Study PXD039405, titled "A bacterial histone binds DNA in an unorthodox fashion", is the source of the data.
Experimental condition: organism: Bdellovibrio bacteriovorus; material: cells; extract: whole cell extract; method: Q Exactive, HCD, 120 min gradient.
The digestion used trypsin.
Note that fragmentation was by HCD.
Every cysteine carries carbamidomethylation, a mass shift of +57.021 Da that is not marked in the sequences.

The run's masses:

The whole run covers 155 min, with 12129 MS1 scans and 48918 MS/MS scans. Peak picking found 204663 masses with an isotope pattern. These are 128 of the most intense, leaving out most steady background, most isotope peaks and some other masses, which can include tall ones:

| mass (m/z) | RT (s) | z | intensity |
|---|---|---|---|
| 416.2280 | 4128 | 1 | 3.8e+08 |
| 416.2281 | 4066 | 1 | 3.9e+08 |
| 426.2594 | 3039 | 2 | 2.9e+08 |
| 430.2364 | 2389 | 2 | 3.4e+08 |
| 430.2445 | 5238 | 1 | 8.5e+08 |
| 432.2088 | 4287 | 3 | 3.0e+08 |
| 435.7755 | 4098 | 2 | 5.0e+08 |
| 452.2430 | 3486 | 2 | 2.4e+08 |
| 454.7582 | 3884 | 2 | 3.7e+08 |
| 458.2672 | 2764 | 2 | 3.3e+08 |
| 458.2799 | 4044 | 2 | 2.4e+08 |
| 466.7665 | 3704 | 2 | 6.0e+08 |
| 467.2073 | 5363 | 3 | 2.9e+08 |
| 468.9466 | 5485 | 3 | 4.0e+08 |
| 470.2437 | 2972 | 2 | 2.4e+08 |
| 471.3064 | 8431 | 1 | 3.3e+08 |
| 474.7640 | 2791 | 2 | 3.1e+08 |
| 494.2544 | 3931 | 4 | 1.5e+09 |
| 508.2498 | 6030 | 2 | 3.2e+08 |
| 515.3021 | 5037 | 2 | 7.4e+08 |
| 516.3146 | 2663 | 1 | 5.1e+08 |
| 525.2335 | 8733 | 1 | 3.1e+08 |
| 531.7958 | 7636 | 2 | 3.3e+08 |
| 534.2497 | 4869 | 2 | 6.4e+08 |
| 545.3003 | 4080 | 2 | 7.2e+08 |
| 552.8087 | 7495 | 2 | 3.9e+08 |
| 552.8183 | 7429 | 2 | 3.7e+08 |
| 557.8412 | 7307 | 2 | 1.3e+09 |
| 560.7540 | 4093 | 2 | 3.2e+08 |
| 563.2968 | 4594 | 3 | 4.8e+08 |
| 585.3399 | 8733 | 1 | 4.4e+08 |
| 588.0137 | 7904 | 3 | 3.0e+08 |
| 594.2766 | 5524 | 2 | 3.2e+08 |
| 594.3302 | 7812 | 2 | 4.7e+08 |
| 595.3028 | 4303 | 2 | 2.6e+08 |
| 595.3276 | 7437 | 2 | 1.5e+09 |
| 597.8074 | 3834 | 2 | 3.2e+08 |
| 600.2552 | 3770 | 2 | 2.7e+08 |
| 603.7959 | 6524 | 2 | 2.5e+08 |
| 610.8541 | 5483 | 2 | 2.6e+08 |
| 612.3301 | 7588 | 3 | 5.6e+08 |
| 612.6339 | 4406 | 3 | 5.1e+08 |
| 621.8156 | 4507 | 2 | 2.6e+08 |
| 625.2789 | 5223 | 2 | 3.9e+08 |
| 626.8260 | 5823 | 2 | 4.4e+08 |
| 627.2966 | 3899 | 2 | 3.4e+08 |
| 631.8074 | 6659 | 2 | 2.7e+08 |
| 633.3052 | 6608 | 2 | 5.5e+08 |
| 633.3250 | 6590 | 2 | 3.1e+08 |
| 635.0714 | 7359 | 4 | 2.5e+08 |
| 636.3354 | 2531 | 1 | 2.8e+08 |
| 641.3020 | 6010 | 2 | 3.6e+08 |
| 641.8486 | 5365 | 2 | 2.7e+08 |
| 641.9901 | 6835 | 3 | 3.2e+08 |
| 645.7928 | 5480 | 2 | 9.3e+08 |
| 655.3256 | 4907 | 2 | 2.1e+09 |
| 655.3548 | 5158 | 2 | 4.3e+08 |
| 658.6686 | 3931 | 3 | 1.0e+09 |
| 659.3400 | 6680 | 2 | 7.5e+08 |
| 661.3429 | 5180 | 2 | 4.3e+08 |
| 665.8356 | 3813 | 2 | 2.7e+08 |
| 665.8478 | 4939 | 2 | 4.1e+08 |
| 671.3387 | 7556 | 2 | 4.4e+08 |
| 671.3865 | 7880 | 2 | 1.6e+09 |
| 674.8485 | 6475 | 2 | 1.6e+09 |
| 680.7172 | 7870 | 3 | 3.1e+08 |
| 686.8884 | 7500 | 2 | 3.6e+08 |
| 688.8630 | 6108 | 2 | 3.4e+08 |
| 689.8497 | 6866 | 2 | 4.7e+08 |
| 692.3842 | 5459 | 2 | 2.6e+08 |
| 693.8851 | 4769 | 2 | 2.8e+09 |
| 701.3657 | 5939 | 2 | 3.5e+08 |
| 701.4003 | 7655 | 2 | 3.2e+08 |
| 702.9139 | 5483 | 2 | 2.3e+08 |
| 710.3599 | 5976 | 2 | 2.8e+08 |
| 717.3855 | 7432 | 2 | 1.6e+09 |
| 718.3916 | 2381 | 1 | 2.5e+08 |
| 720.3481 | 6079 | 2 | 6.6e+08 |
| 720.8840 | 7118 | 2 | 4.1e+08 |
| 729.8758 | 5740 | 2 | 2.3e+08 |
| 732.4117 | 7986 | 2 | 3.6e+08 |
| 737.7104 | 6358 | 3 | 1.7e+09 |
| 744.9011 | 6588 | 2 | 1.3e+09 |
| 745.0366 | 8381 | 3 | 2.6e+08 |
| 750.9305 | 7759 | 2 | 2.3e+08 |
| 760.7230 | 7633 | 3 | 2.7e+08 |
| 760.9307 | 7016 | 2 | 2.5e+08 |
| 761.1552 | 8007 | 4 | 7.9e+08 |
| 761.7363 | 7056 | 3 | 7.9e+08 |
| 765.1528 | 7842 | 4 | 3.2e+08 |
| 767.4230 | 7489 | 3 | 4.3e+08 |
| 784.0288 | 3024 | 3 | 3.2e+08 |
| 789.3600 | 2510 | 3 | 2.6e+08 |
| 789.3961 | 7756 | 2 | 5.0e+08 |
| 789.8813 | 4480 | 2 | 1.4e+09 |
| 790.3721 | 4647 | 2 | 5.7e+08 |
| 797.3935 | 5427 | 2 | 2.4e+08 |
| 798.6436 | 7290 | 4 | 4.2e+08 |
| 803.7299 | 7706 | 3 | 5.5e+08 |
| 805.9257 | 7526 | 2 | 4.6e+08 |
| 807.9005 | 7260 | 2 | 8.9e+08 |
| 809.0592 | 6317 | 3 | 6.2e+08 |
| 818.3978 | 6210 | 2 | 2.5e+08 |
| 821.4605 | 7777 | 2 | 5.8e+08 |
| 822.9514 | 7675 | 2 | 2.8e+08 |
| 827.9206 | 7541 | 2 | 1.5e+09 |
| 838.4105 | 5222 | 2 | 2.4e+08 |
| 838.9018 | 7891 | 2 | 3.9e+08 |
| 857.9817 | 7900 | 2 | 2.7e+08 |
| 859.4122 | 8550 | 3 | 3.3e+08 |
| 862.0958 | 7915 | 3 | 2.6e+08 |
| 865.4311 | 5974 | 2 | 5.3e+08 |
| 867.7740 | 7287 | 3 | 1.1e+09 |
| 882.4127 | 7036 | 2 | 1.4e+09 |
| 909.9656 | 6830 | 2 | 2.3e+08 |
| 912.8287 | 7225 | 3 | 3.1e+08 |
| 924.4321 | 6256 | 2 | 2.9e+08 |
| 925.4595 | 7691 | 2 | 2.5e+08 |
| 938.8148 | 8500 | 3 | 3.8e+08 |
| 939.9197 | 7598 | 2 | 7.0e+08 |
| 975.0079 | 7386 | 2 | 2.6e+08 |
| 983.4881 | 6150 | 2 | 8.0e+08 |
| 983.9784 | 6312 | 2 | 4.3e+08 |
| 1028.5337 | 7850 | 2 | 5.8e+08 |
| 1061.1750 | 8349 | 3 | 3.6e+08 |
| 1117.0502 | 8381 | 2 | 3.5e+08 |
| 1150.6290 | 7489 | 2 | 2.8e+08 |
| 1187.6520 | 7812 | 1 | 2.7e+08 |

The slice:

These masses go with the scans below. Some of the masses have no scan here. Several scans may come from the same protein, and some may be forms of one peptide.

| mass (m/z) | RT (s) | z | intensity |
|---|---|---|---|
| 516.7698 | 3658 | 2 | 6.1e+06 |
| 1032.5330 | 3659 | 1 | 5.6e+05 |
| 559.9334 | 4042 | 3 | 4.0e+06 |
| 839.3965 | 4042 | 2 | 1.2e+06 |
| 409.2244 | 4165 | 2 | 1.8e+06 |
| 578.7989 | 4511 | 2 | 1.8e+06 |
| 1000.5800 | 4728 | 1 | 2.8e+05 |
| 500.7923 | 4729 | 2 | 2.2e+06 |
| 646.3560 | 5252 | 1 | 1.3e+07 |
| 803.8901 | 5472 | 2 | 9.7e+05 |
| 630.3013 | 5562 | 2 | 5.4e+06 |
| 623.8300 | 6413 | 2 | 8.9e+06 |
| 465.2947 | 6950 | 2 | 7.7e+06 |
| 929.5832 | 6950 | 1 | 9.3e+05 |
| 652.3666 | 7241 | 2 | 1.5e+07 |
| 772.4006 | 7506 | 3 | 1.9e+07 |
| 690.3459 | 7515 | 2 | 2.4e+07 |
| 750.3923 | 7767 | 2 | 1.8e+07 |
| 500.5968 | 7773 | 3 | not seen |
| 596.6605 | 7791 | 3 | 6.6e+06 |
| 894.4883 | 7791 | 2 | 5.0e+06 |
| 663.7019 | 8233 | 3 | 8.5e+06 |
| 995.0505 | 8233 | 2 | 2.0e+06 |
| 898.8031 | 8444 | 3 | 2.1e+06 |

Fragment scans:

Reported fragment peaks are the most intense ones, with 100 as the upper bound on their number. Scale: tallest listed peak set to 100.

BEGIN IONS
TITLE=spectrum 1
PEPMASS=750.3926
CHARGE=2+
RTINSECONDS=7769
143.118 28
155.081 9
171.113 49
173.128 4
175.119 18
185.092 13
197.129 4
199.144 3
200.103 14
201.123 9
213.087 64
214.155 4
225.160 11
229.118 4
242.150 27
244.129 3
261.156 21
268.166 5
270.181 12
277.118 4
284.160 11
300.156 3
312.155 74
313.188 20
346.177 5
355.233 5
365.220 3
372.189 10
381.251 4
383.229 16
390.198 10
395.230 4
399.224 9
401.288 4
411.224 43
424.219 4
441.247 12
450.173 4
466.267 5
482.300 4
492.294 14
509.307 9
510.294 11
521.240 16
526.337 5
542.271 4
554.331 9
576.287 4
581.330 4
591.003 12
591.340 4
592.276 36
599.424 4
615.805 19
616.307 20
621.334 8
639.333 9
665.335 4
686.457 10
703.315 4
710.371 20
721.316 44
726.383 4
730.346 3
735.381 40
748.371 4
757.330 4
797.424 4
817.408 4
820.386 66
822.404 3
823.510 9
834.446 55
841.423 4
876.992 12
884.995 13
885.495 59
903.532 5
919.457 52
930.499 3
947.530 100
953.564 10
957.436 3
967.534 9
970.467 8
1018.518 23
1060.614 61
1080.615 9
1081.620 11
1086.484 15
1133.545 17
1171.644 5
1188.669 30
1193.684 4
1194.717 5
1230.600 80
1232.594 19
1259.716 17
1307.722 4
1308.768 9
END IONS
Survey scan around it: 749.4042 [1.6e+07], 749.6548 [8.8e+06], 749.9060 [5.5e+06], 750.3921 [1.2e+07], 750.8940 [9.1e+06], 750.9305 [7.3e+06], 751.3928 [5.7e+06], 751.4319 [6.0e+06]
Proposed sequence: GLVPDVVVEAMENK
Reliability: confident, 99%
Ion assignments: a2+ at 143.118, b2+ at 171.113, y2-NH3+ at 244.129, y2+ at 261.156, b3+ at 270.181, int. VEA at 300.156, int. VPD at 312.155, y3-H2O+ at 372.189, y3+ at 390.198, int. VVEA at 399.224, int. VPDV at 411.224, int. PDVVV at 510.294, y4+ at 521.240, b6+ at 581.330, y5+ at 592.276, y11++ at 615.805, y11++ isotope at 616.307, int. PDVVVE at 639.333, y12++ at 665.335, y6-H2O+ at 703.315, y6+ at 721.316, y7+ at 820.386, y8+ at 919.457, y9+ at 1018.518, y10+ at 1133.545, y11+ at 1230.600
Likely also present: AGIAQILVNEGFIR, charge 2, m/z 750.93; its peaks: y1+ at 175.119, b3+ at 242.150, b4+ at 313.188, b5+ at 441.247, y4+ at 492.294, b6+ at 554.331, y5+ at 621.334, y6+ at 735.381, y7+ at 834.446, y8+ at 947.530, y9+ at 1060.614, y10+ at 1188.669, y11+ at 1259.716

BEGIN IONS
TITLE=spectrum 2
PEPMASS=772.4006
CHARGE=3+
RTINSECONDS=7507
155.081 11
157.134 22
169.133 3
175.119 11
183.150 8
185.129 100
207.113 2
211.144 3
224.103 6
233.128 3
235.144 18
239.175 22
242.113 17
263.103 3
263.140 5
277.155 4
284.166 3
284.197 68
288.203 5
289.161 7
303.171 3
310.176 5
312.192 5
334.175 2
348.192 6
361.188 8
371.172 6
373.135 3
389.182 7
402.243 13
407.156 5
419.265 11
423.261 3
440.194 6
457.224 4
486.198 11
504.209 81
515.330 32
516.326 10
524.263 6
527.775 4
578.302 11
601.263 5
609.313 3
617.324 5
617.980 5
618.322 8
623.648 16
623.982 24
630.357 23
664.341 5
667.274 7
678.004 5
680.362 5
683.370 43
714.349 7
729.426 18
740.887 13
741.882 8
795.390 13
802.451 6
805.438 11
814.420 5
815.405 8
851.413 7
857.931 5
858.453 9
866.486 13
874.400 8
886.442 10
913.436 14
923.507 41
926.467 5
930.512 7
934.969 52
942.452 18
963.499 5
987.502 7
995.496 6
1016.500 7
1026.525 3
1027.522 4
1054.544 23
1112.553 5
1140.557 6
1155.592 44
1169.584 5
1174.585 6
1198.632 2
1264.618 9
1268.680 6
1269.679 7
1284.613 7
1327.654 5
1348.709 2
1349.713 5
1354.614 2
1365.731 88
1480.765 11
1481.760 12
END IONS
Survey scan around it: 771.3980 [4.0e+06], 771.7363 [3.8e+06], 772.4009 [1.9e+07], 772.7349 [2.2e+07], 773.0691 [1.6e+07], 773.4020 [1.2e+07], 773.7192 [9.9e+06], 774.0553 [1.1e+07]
Proposed sequence: IAVYPGSFDPITMGHVDIINR
Reliability: confident, 99%
Ion assignments: int. PG at 155.081, a2+ at 157.134, y1+ at 175.119, int. PI-CO at 183.150, b2+ at 185.129, int. PI at 211.144, int. PGS-H2O at 224.103, int. VY-CO at 235.144, int. PGS at 242.113, int. FD at 263.103, int. VY at 263.140, b3+ at 284.197, y2+ at 289.161, int. PIT at 312.192, int. AVY at 334.175, int. PGSF at 389.182, y3+ at 402.243, int. GSFD at 407.156, int. PGSFD at 504.209, y4+ at 515.330, y9++ at 527.775, y10++ at 578.302, int. PGSFDP at 601.263, y5+ at 630.357, y18+++ at 678.004, y12++ at 683.370, y6+ at 729.426, y13++ at 740.887, y14++ at 814.420, y15++ at 857.931, y7+ at 866.486, y16++ at 886.442, y8+ at 923.507, y17-NH3++ at 926.467, y17++ at 934.969, y18++ at 1016.500, y9+ at 1054.544, y10+ at 1155.592, y11+ at 1268.680, y11+ isotope at 1269.679, y12-NH3+ at 1348.709, y12+ at 1365.731, y13+ at 1480.765, y13+ isotope at 1481.760

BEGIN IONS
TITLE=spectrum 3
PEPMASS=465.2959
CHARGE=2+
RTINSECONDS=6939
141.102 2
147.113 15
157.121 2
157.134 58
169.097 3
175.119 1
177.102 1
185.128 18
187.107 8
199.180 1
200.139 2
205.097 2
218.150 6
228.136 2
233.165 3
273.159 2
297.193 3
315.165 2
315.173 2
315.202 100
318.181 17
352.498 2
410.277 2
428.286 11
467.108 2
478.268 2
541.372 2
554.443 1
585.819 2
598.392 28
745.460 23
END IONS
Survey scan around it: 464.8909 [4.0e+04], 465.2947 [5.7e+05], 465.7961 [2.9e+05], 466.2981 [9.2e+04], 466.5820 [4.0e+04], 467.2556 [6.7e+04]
Proposed sequence: ALFGIIPAK
Reliability: confident, 99%
Ion assignments: int. PA-CO at 141.102, y1+ at 147.113, a2+ at 157.134, int. PA at 169.097, int. FG-CO at 177.102, b2+ at 185.128, y2-H2O+ at 200.139, int. FG at 205.097, y2+ at 218.150, y3-H2O+ at 297.193, y3+ at 315.202, int. LFG at 318.181, y4-H2O+ at 410.277, y4+ at 428.286, y5+ at 541.372, y6+ at 598.392, y7+ at 745.460

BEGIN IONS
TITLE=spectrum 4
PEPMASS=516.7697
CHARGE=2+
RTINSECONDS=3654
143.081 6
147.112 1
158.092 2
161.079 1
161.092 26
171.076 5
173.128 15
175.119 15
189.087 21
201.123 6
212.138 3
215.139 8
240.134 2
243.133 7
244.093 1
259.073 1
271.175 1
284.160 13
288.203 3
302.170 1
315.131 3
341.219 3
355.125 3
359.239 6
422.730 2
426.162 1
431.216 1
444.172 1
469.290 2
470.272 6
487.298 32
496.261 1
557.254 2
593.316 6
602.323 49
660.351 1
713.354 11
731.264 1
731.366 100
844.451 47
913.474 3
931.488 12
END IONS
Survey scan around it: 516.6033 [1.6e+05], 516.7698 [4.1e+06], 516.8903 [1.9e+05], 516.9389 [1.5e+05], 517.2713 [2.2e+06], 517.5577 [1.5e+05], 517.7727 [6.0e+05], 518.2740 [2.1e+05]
Proposed sequence: TSIEDQALR
Reliability: confident, 99%
Ion assignments: y1-NH3+ at 158.092, a2+ at 161.092, b2-H2O+ at 171.076, int. SI-CO at 173.128, y1+ at 175.119, b2+ at 189.087, int. SI at 201.123, int. IE-CO at 215.139, int. IE at 243.133, int. DQ at 244.093, y2-NH3+ at 271.175, b3-H2O+ at 284.160, y2+ at 288.203, b3+ at 302.170, int. DQA at 315.131, y3+ at 359.239, y7++ at 422.730, b4+ at 431.216, int. EDQA at 444.172, y4-H2O+ at 469.290, y4-NH3+ at 470.272, y4+ at 487.298, y5+ at 602.323, y6-H2O+ at 713.354, y6+ at 731.366, y7+ at 844.451, y8-H2O+ at 913.474, y8+ at 931.488

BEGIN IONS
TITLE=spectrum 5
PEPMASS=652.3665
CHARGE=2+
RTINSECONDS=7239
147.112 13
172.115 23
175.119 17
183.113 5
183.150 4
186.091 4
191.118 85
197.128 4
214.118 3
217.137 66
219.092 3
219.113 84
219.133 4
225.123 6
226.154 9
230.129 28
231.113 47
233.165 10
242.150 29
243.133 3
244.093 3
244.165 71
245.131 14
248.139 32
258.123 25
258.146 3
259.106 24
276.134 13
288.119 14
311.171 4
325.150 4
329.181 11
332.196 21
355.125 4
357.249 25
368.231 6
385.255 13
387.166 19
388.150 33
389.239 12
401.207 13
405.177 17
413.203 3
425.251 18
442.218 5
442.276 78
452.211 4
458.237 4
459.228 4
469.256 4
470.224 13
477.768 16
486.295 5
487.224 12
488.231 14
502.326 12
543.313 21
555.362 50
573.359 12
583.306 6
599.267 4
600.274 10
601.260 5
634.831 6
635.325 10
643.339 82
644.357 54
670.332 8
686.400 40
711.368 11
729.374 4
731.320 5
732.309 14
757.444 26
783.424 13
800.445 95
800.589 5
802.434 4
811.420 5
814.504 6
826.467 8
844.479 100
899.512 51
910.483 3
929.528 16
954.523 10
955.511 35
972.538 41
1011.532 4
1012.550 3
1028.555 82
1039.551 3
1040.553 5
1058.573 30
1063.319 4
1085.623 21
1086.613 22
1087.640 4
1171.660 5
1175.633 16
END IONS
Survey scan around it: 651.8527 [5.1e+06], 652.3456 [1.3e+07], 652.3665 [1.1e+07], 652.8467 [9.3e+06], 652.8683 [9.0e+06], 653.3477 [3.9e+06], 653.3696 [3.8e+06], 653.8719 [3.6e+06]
Proposed sequence: AFLQSLTGELPK
Reliability: confident, 99%
Ion assignments: y1+ at 147.112, a2+ at 191.118, b2+ at 219.113, int. EL-H2O at 225.123, y2-H2O+ at 226.154, int. LQ at 242.150, int. EL at 243.133, y2+ at 244.165, int. TGE at 288.119, int. LQS-H2O at 311.171, int. LQS at 329.181, b3+ at 332.196, y3+ at 357.249, y9-H2O++ at 477.768, y4+ at 486.295, y5+ at 543.313, b6-NH3+ at 643.339, y6+ at 644.357, y7+ at 757.444, y8-H2O+ at 826.467, y8+ at 844.479, y9-H2O+ at 954.523, y9-NH3+ at 955.511, y9+ at 972.538, y10+ at 1085.623

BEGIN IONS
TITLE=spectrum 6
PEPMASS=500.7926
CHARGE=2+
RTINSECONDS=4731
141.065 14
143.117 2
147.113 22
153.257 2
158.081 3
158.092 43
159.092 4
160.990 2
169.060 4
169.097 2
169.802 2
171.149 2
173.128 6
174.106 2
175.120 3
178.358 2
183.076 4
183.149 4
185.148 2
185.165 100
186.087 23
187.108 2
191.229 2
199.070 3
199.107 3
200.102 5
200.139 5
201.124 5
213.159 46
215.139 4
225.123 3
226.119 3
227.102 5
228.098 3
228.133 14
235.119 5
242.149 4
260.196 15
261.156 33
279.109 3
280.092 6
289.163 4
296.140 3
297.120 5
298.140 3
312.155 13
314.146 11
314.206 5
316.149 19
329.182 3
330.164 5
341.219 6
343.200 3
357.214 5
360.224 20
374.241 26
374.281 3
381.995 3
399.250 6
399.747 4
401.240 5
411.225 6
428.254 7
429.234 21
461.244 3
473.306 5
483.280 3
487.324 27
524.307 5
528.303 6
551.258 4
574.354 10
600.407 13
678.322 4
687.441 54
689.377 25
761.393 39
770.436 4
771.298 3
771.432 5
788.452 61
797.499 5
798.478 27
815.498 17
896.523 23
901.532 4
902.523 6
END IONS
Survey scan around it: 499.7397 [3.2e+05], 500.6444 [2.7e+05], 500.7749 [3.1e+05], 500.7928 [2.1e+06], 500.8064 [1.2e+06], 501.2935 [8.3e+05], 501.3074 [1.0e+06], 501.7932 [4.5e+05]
Proposed sequence: NAQSILNLK
Reliability: confident, 99%
Ion assignments: y1+ at 147.113, a2+ at 158.092, b2-NH3+ at 169.060, b2+ at 186.087, y2+ at 260.196, b3-NH3+ at 297.120, b3+ at 314.146, int. SIL at 314.206, int. QSI at 329.182, int. ILN at 341.219, y3-NH3+ at 357.214, y3+ at 374.241, y7-H2O++ at 399.250, y4+ at 487.324, y5+ at 600.407, y6+ at 687.441, y7-NH3+ at 798.478, y7+ at 815.498
Likely also present: VIVDTLVNK, charge 2, m/z 500.81; its peaks: b2+ at 213.159, y2+ at 261.156, y3+ at 360.224, y4+ at 473.306, b5+ at 528.303, y5+ at 574.354, y7+ at 788.452, y8+ at 901.532

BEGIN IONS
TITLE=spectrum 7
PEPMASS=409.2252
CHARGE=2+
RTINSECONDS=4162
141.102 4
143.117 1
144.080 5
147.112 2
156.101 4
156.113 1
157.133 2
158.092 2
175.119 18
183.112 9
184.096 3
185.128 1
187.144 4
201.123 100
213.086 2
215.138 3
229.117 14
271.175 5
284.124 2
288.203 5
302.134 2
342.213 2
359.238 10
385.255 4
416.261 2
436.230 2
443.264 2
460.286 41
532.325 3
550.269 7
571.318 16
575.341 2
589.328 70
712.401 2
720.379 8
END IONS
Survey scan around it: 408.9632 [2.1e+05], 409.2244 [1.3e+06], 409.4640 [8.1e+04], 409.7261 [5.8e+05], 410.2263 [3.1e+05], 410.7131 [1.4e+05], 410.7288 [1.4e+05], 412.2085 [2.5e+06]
Proposed sequence: DLETAIR
Reliability: leaning, 70%
Close rivals: DIETAIR (doubtful, 25%)
The I/L forms fit the peaks equally well.
Ion assignments, taking the likeliest candidate: int. AI-CO at 157.133, y1-NH3+ at 158.092, y1+ at 175.119, int. AI at 185.128, a2+ at 201.123, b2+ at 229.117, y2-NH3+ at 271.175, int. ETA-H2O at 284.124, y2+ at 288.203, int. ETA at 302.134, y3-NH3+ at 342.213, y3+ at 359.238, y4-NH3+ at 443.264, y4+ at 460.286, y5-H2O+ at 571.318, y5+ at 589.328

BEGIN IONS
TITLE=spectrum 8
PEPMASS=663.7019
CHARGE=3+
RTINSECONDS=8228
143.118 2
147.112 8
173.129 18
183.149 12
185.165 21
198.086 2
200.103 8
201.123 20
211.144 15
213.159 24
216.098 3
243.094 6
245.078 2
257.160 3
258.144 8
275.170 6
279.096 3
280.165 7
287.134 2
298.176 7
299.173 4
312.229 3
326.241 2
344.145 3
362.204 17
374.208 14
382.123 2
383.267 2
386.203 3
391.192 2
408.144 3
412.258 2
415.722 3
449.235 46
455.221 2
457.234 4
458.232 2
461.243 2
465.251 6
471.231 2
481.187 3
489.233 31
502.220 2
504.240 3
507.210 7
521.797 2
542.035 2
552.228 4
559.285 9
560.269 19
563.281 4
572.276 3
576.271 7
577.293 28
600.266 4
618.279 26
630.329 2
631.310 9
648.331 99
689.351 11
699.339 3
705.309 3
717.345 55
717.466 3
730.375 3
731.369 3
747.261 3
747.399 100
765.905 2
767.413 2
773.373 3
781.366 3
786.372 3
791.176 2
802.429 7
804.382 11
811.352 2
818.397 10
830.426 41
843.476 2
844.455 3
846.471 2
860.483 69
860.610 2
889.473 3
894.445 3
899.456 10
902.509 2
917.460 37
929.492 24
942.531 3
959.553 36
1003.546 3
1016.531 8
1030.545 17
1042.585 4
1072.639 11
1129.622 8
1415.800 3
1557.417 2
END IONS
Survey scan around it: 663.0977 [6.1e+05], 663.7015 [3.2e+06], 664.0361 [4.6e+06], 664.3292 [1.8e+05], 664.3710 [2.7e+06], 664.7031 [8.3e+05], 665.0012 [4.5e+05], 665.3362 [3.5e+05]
Proposed sequence: ISPLYDEVIVLVAQSSQK
Reliability: confident, 99%
Ion assignments: y1+ at 147.112, a2+ at 173.129, int. PL-CO at 183.149, int. VI-CO at 185.165, int. QS-H2O at 198.086, int. AQ at 200.103, b2+ at 201.123, int. PL at 211.144, int. VI at 213.159, int. QS at 216.098, int. DE at 245.078, y2-H2O+ at 257.160, y2-NH3+ at 258.144, y2+ at 275.170, int. YD at 279.096, b3-H2O+ at 280.165, int. AQS at 287.134, b3+ at 298.176, int. VAQ at 299.173, int. VIV at 312.229, int. IVL at 326.241, int. DEV at 344.145, y3+ at 362.204, y7++ at 374.208, int. VLVA at 383.267, int. VAQS at 386.203, int. LVAQ at 412.258, y4+ at 449.235, int. SPLY at 461.243, int. PLYD at 489.233, int. YDEV at 507.210, y5-H2O+ at 559.285, y5-NH3+ at 560.269, y5+ at 577.293, int. PLYDE at 618.279, y6-NH3+ at 631.310, y6+ at 648.331, b6+ at 689.351, int. PLYDEV at 717.345, y7-NH3+ at 730.375, y7+ at 747.399, b7+ at 818.397, y15++ at 846.471, y8+ at 860.483, b8-H2O+ at 899.456, b8+ at 917.460, y17-H2O++ at 929.492, y9-NH3+ at 942.531, y9+ at 959.553, b9+ at 1030.545, y10+ at 1072.639, b10+ at 1129.622

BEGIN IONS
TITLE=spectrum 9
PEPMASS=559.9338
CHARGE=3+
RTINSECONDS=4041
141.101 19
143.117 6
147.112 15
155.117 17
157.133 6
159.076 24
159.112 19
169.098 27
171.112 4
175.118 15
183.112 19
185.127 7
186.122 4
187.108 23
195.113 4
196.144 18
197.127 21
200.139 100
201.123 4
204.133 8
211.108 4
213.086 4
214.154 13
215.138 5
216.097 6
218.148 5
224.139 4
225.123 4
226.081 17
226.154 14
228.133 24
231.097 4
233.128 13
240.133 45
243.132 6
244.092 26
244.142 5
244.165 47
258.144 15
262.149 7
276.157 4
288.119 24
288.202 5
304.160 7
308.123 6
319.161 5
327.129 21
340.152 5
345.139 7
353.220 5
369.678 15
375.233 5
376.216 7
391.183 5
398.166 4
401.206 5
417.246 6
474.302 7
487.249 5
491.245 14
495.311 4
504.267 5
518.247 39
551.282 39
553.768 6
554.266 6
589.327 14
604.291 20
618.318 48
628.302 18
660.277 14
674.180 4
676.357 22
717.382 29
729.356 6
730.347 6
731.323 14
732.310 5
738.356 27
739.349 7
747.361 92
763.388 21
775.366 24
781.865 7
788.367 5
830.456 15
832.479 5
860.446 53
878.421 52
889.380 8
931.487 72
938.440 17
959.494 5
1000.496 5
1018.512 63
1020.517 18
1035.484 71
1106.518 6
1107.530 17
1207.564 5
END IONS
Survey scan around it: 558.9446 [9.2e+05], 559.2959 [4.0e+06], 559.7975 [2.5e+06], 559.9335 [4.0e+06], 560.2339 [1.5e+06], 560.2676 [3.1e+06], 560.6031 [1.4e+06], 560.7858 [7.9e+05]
Proposed sequence: NINETAPYFHDASAK
Reliability: confident, 99%
Ion assignments: y1+ at 147.112, a2+ at 200.139, y2-NH3+ at 201.123, b2-NH3+ at 211.108, y2+ at 218.148, b2+ at 228.133, int. NET-H2O at 327.129, int. NET at 345.139, y4+ at 376.216, y5+ at 491.245, y9++ at 518.247, y10++ at 553.768, parent-NH3+++ at 554.266, y11++ at 604.291, y6+ at 628.302, int. PYFHD at 660.277, y7+ at 775.366, y8+ at 938.440, y9+ at 1035.484, y10+ at 1106.518, y11+ at 1207.564
Likely also present: TGEIINVDEK, charge 2, m/z 559.29; its peaks: b2+ at 159.076, y2+ at 276.157, b3+ at 288.119, y3+ at 391.183, y7+ at 830.456, y8+ at 959.494

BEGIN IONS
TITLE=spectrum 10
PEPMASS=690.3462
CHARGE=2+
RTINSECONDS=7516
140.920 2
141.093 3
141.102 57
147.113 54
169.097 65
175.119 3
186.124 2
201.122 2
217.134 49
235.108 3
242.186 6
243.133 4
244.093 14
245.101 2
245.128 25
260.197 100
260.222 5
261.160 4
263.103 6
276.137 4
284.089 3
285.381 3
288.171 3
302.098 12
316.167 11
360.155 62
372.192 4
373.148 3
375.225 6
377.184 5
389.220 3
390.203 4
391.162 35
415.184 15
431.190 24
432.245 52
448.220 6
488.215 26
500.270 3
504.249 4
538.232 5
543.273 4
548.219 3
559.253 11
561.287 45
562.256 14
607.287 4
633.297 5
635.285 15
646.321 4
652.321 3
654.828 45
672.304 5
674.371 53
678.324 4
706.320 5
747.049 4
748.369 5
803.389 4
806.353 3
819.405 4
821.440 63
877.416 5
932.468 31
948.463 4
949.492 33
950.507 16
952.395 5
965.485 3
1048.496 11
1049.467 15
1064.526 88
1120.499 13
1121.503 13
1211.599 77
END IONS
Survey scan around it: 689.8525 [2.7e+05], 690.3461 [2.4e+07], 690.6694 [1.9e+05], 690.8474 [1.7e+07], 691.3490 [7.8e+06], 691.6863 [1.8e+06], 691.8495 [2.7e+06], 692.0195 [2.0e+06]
Proposed sequence: APFDQFLEGDIK
Reliability: confident, 99%
Ion assignments: a2+ at 141.102, y1+ at 147.113, b2+ at 169.097, int. PF-CO at 217.134, int. FD-CO at 235.108, y2-H2O+ at 242.186, int. LE at 243.133, int. DQ at 244.093, int. PF at 245.128, y2+ at 260.197, int. FL at 261.160, int. FD at 263.103, int. QF at 276.137, int. EGD-H2O at 284.089, a3+ at 288.171, int. EGD at 302.098, b3+ at 316.167, int. PFD at 360.155, int. FLE-H2O at 372.192, y3+ at 375.225, int. QFL at 389.220, int. FLE at 390.203, int. FDQ at 391.162, int. LEGD at 415.184, b4+ at 431.190, y4+ at 432.245, int. PFDQ at 488.215, int. DQFL at 504.249, int. FDQF at 538.232, y5-H2O+ at 543.273, b5+ at 559.253, y5+ at 561.287, int. PFDQF at 635.285, y11-NH3++ at 646.321, y11++ at 654.828, y6+ at 674.371, a6+ at 678.324, b6+ at 706.320, int. PFDQFL at 748.369, b7+ at 819.405, y7+ at 821.440, y8-NH3+ at 932.468, y8+ at 949.492, y9+ at 1064.526, b10+ at 1120.499, b10+ isotope at 1121.503, y10+ at 1211.599

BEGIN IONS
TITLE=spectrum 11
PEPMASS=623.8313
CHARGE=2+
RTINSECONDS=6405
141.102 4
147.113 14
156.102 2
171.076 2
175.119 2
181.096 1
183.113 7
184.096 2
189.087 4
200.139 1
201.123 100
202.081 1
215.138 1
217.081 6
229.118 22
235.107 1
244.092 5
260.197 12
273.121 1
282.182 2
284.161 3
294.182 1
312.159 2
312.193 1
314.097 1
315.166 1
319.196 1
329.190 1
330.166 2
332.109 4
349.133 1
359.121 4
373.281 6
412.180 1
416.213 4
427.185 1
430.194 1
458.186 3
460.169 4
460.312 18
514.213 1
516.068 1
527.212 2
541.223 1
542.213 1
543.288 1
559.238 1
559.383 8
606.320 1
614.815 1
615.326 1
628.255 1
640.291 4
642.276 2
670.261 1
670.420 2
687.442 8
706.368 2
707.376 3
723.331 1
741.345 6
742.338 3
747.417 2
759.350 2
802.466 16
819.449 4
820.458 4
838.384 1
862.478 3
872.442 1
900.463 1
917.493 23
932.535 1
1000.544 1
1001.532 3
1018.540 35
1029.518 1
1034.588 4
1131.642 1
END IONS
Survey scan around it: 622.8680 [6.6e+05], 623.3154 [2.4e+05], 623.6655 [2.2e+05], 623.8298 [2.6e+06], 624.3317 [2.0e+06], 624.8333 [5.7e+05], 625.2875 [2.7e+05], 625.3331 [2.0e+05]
Proposed sequence: DLTDDQVSLIK
Reliability: confident, 99%
Ion assignments: y1+ at 147.113, int. TD-CO at 189.087, a2+ at 201.123, int. LT at 215.138, int. TD at 217.081, b2+ at 229.118, int. DQ at 244.092, y2+ at 260.197, b3-H2O+ at 312.159, int. TDD-H2O at 314.097, int. QVS at 315.166, b3+ at 330.166, int. TDD at 332.109, int. DDQ at 359.121, y3+ at 373.281, b4-H2O+ at 427.185, int. DQVS at 430.194, int. DDQV at 458.186, int. TDDQ at 460.169, y4+ at 460.312, b5-H2O+ at 542.213, y5+ at 559.383, b6-H2O+ at 670.261, y6+ at 687.442, y7+ at 802.466, y8-NH3+ at 900.463, y8+ at 917.493, y9+ at 1018.540

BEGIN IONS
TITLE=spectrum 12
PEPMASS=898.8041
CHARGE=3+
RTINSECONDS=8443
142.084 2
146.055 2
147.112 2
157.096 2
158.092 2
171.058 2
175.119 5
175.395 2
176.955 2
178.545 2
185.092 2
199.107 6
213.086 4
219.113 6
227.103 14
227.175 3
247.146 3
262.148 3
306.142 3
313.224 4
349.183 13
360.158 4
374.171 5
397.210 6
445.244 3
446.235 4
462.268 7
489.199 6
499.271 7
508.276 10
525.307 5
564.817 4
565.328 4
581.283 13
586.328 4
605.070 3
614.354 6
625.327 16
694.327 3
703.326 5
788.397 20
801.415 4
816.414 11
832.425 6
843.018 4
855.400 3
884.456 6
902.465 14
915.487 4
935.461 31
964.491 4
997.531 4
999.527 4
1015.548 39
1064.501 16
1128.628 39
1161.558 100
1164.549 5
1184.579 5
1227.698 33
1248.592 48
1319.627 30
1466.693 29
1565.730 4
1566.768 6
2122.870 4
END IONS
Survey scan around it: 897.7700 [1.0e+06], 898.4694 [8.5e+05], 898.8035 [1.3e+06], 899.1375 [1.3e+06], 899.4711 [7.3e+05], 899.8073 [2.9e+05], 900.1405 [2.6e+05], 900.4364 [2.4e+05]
Proposed sequence: KLAPDFETLLVFASPEFYYISSR via the M+1 peak
Reliability: confident, 99%
Ion assignments: int. SP-CO at 157.096, y1-NH3+ at 158.092, y1+ at 175.119, int. SP at 185.092, int. PE-CO at 199.107, int. PD at 213.086, int. FA at 219.113, int. PE at 227.103, int. LL at 227.175, int. VF at 247.146, y2+ at 262.148, int. FAS at 306.142, b3+ at 313.224, y3+ at 349.183, int. PDF at 360.158, int. PEF at 374.171, int. LAPD at 397.210, y4-NH3+ at 445.244, y4+ at 462.268, int. PDFE at 489.199, b9-H2O++ at 499.271, b9++ at 508.276, b5+ at 525.307, b10++ at 564.817, y9++ at 581.283, b11++ at 614.354, y5+ at 625.327, int. PDFETL at 703.326, y6+ at 788.397, b7+ at 801.415, b8-H2O+ at 884.456, b8+ at 902.465, y7+ at 935.461, b9-H2O+ at 997.531, b9+ at 1015.548, y8+ at 1064.501, b10+ at 1128.628, y9+ at 1161.558, b11+ at 1227.698, y10+ at 1248.592, y11+ at 1319.627, y12+ at 1466.693

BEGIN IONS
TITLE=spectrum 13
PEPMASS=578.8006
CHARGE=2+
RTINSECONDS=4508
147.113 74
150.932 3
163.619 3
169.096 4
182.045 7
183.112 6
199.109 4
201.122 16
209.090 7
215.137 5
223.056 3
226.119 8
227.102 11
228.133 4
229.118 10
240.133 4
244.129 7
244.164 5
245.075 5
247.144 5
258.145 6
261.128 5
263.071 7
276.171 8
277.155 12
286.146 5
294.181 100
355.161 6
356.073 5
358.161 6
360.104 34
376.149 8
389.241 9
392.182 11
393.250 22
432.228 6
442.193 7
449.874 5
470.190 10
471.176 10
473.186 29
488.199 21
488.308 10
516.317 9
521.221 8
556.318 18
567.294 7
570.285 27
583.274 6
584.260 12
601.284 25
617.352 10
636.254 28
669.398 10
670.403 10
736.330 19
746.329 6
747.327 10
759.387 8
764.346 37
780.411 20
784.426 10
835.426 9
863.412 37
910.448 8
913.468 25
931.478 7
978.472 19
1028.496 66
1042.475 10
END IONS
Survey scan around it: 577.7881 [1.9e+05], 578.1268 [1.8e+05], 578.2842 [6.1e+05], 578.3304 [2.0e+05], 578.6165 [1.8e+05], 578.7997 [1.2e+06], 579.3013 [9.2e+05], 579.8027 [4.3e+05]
Proposed sequence: KDEDLYVFK
Reliability: confident, 99%
Ion assignments: y1+ at 147.113, b2-H2O+ at 226.119, b2-NH3+ at 227.102, b2+ at 244.129, int. DE at 245.075, int. VF at 247.144, y2-H2O+ at 276.171, y2-NH3+ at 277.155, y2+ at 294.181, b3-H2O+ at 355.161, int. EDL at 358.161, int. DED at 360.104, int. DLY at 392.182, y3+ at 393.250, b4-H2O+ at 470.190, b4-NH3+ at 471.176, int. DEDL at 473.186, b4+ at 488.199, int. EDLY at 521.221, y4+ at 556.318, parent-NH3++ at 570.285, b5-H2O+ at 583.274, b5-NH3+ at 584.260, b5+ at 601.284, y5+ at 669.398, b6-H2O+ at 746.329, b6-NH3+ at 747.327, b6+ at 764.346, y6+ at 784.426, a7+ at 835.426, b7+ at 863.412, y7+ at 913.468, y8+ at 1028.496
Likely also present: LDM(ox)YEVIEK, charge 2, m/z 578.29; its peaks: b2+ at 229.118, y3+ at 389.241, y4+ at 488.308, y5+ at 617.352, y6+ at 780.411, y8+ at 1042.475

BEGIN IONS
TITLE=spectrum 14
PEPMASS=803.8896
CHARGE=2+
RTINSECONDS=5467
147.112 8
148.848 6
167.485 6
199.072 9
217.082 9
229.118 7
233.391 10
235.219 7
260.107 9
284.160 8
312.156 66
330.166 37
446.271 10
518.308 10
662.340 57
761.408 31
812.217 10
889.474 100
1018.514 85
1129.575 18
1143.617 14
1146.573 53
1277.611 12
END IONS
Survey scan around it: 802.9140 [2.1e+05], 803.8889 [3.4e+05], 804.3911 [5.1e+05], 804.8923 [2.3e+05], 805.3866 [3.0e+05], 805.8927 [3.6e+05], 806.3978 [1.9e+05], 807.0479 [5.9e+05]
Proposed sequence: DTLMQEGAVSETVAR
Reliability: confident, 99%
Ion assignments: b2-H2O+ at 199.072, b2+ at 217.082, int. MQ at 260.107, b3-H2O+ at 312.156, b3+ at 330.166, y4+ at 446.271, y6+ at 662.340, y7+ at 761.408, y9+ at 889.474, y10+ at 1018.514, y11+ at 1146.573, y12+ at 1277.611

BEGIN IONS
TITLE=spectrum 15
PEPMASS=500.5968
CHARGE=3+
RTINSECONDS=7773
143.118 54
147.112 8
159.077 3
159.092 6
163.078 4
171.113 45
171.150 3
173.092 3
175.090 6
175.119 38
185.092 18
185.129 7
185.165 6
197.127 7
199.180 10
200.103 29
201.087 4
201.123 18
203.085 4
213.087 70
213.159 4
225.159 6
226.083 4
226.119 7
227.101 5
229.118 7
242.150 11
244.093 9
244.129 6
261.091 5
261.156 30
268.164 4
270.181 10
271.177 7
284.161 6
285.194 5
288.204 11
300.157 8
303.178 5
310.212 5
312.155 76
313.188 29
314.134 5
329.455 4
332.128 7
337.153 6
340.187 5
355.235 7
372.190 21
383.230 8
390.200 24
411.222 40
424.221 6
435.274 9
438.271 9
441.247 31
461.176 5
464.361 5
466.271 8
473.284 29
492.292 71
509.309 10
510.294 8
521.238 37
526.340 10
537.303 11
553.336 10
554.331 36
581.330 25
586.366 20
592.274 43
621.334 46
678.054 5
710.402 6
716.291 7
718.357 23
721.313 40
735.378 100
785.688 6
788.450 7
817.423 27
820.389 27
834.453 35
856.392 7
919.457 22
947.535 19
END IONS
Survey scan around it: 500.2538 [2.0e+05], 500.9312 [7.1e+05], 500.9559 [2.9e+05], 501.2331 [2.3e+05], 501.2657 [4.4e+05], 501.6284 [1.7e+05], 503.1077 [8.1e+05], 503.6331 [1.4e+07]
The same neutral mass as scan 1, in a different charge state and at about the same time. Recurring here: scan 1's b6+, y2+, y3+, y4+, y5+, y6+, y7+ and y8+.
Proposed sequence: GLVPDVVVEAMENK
Reliability: confident, 99%
Ion assignments: a2+ at 143.118, y1+ at 147.112, b2+ at 171.113, y2-NH3+ at 244.129, y2+ at 261.156, b3+ at 270.181, int. VEA at 300.157, int. LVP at 310.212, int. VPD at 312.155, int. EAM at 332.128, y3-H2O+ at 372.190, y3+ at 390.200, int. VPDV at 411.222, int. PDVVV at 510.294, y4+ at 521.238, a6+ at 553.336, b6+ at 581.330, y5+ at 592.274, y6+ at 721.313, y7+ at 820.389, y8+ at 919.457
Likely also present: AGIAQILVNEGFIR, charge 3, m/z 500.96; its peaks: y1+ at 175.119, b3+ at 242.150, y2+ at 288.204, b4+ at 313.188, y3+ at 435.274, b5+ at 441.247, y4+ at 492.292, b6+ at 554.331, y5+ at 621.334, y6+ at 735.378, y8+ at 947.535

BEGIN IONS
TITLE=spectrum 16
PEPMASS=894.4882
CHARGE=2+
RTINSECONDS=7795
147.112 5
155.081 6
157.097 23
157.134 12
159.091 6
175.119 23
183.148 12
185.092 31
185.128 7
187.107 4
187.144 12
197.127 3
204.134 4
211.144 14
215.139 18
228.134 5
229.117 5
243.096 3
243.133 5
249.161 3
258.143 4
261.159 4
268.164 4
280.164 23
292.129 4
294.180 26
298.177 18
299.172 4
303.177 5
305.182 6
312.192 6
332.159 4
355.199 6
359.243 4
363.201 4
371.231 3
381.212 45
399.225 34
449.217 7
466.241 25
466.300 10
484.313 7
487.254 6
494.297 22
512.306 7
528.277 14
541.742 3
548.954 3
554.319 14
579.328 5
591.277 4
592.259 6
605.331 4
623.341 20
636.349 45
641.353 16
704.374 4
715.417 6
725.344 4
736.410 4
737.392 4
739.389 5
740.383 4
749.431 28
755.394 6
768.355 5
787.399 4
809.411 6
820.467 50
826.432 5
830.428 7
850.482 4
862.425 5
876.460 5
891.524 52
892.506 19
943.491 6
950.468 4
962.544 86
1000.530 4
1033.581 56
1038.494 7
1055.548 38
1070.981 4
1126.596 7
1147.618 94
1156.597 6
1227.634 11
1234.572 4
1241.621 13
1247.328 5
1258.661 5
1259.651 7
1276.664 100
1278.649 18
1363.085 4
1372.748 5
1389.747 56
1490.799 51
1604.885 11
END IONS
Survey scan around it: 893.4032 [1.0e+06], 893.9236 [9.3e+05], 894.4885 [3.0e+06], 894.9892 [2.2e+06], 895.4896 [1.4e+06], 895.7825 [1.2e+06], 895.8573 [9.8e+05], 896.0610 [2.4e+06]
Proposed sequence: SPLTLENAAAALGIYQR
Reliability: confident, 99%
Ion assignments: a2+ at 157.097, int. AL-CO at 157.134, y1+ at 175.119, int. PL-CO at 183.148, b2+ at 185.092, int. AL at 185.128, int. LT-CO at 187.144, int. LT-H2O at 197.127, int. PL at 211.144, int. LT at 215.139, int. LE at 243.133, b3-H2O+ at 280.164, int. YQ at 292.129, int. PLT-H2O at 294.180, b3+ at 298.177, y2+ at 303.177, int. PLT at 312.192, a4+ at 371.231, b4-H2O+ at 381.212, b4+ at 399.225, y3-NH3+ at 449.217, y3+ at 466.241, a5+ at 484.313, b5-H2O+ at 494.297, b5+ at 512.306, int. PLTLE at 554.319, y4+ at 579.328, b6-H2O+ at 623.341, y5+ at 636.349, b6+ at 641.353, y6+ at 749.431, b7+ at 755.394, b8-NH3+ at 809.411, y7+ at 820.467, b8+ at 826.432, y9+ at 962.544, y10+ at 1033.581, y11+ at 1147.618, y12-H2O+ at 1258.661, y12+ at 1276.664, y13+ at 1389.747, y14+ at 1490.799

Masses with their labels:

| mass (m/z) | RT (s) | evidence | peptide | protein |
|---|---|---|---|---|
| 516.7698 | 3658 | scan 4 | TSIEDQALR | ccpA |
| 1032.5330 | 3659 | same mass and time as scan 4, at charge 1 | TSIEDQALR | ccpA |
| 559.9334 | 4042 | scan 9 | NINETAPYFHDASAK | ccpA |
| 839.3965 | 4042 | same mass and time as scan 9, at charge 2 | NINETAPYFHDASAK | ccpA |
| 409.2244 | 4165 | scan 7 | DLETAIR (I or L uncertain) | ccpA |
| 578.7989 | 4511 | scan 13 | KDEDLYVFK | ccpA |
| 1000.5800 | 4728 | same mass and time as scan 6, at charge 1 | NAQSILNLK | ccpA |
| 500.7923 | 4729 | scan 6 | NAQSILNLK | ccpA |
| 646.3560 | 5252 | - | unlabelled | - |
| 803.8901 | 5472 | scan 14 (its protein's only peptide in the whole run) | DTLMQEGAVSETVAR | che (rests on one peptide) |
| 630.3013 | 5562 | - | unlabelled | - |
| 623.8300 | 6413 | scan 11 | DLTDDQVSLIK | ccpA |
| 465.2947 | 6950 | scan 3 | ALFGIIPAK | ccpA |
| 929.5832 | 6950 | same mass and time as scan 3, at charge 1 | ALFGIIPAK | ccpA |
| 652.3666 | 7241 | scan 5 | AFLQSLTGELPK | ccpA |
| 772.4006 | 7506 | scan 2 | IAVYPGSFDPITMGHVDIINR | coaD |
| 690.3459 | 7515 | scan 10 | APFDQFLEGDIK | ccpA |
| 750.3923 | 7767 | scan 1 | GLVPDVVVEAMENK | coaD |
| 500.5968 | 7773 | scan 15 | GLVPDVVVEAMENK | coaD |
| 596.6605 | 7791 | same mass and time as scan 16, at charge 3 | SPLTLENAAAALGIYQR | ccpA |
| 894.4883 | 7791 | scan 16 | SPLTLENAAAALGIYQR | ccpA |
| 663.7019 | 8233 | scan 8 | ISPLYDEVIVLVAQSSQK | coaD |
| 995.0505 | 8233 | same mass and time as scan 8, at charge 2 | ISPLYDEVIVLVAQSSQK | coaD |
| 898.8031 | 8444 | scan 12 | KLAPDFETLLVFASPEFYYISSR via the M+1 peak | coaD |

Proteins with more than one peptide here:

- Scans 1, 2, 8, 12 and 15: 4 peptides of Phosphopantetheine adenylyltransferase (coaD, Q6MQ60). These scans cover residues 4-42, 108-130 and 144-157 of its 160 residues.
- Scans 3, 4, 5, 6, 7, 9, 10, 11, 13 and 16: 10 peptides of CcpA protein (ccpA, Q6MPF1). These scans cover residues 49-57, 117-125, 137-145, 183-199, 205-216, 276-284, 290-311 and 321-343 of its 362 residues.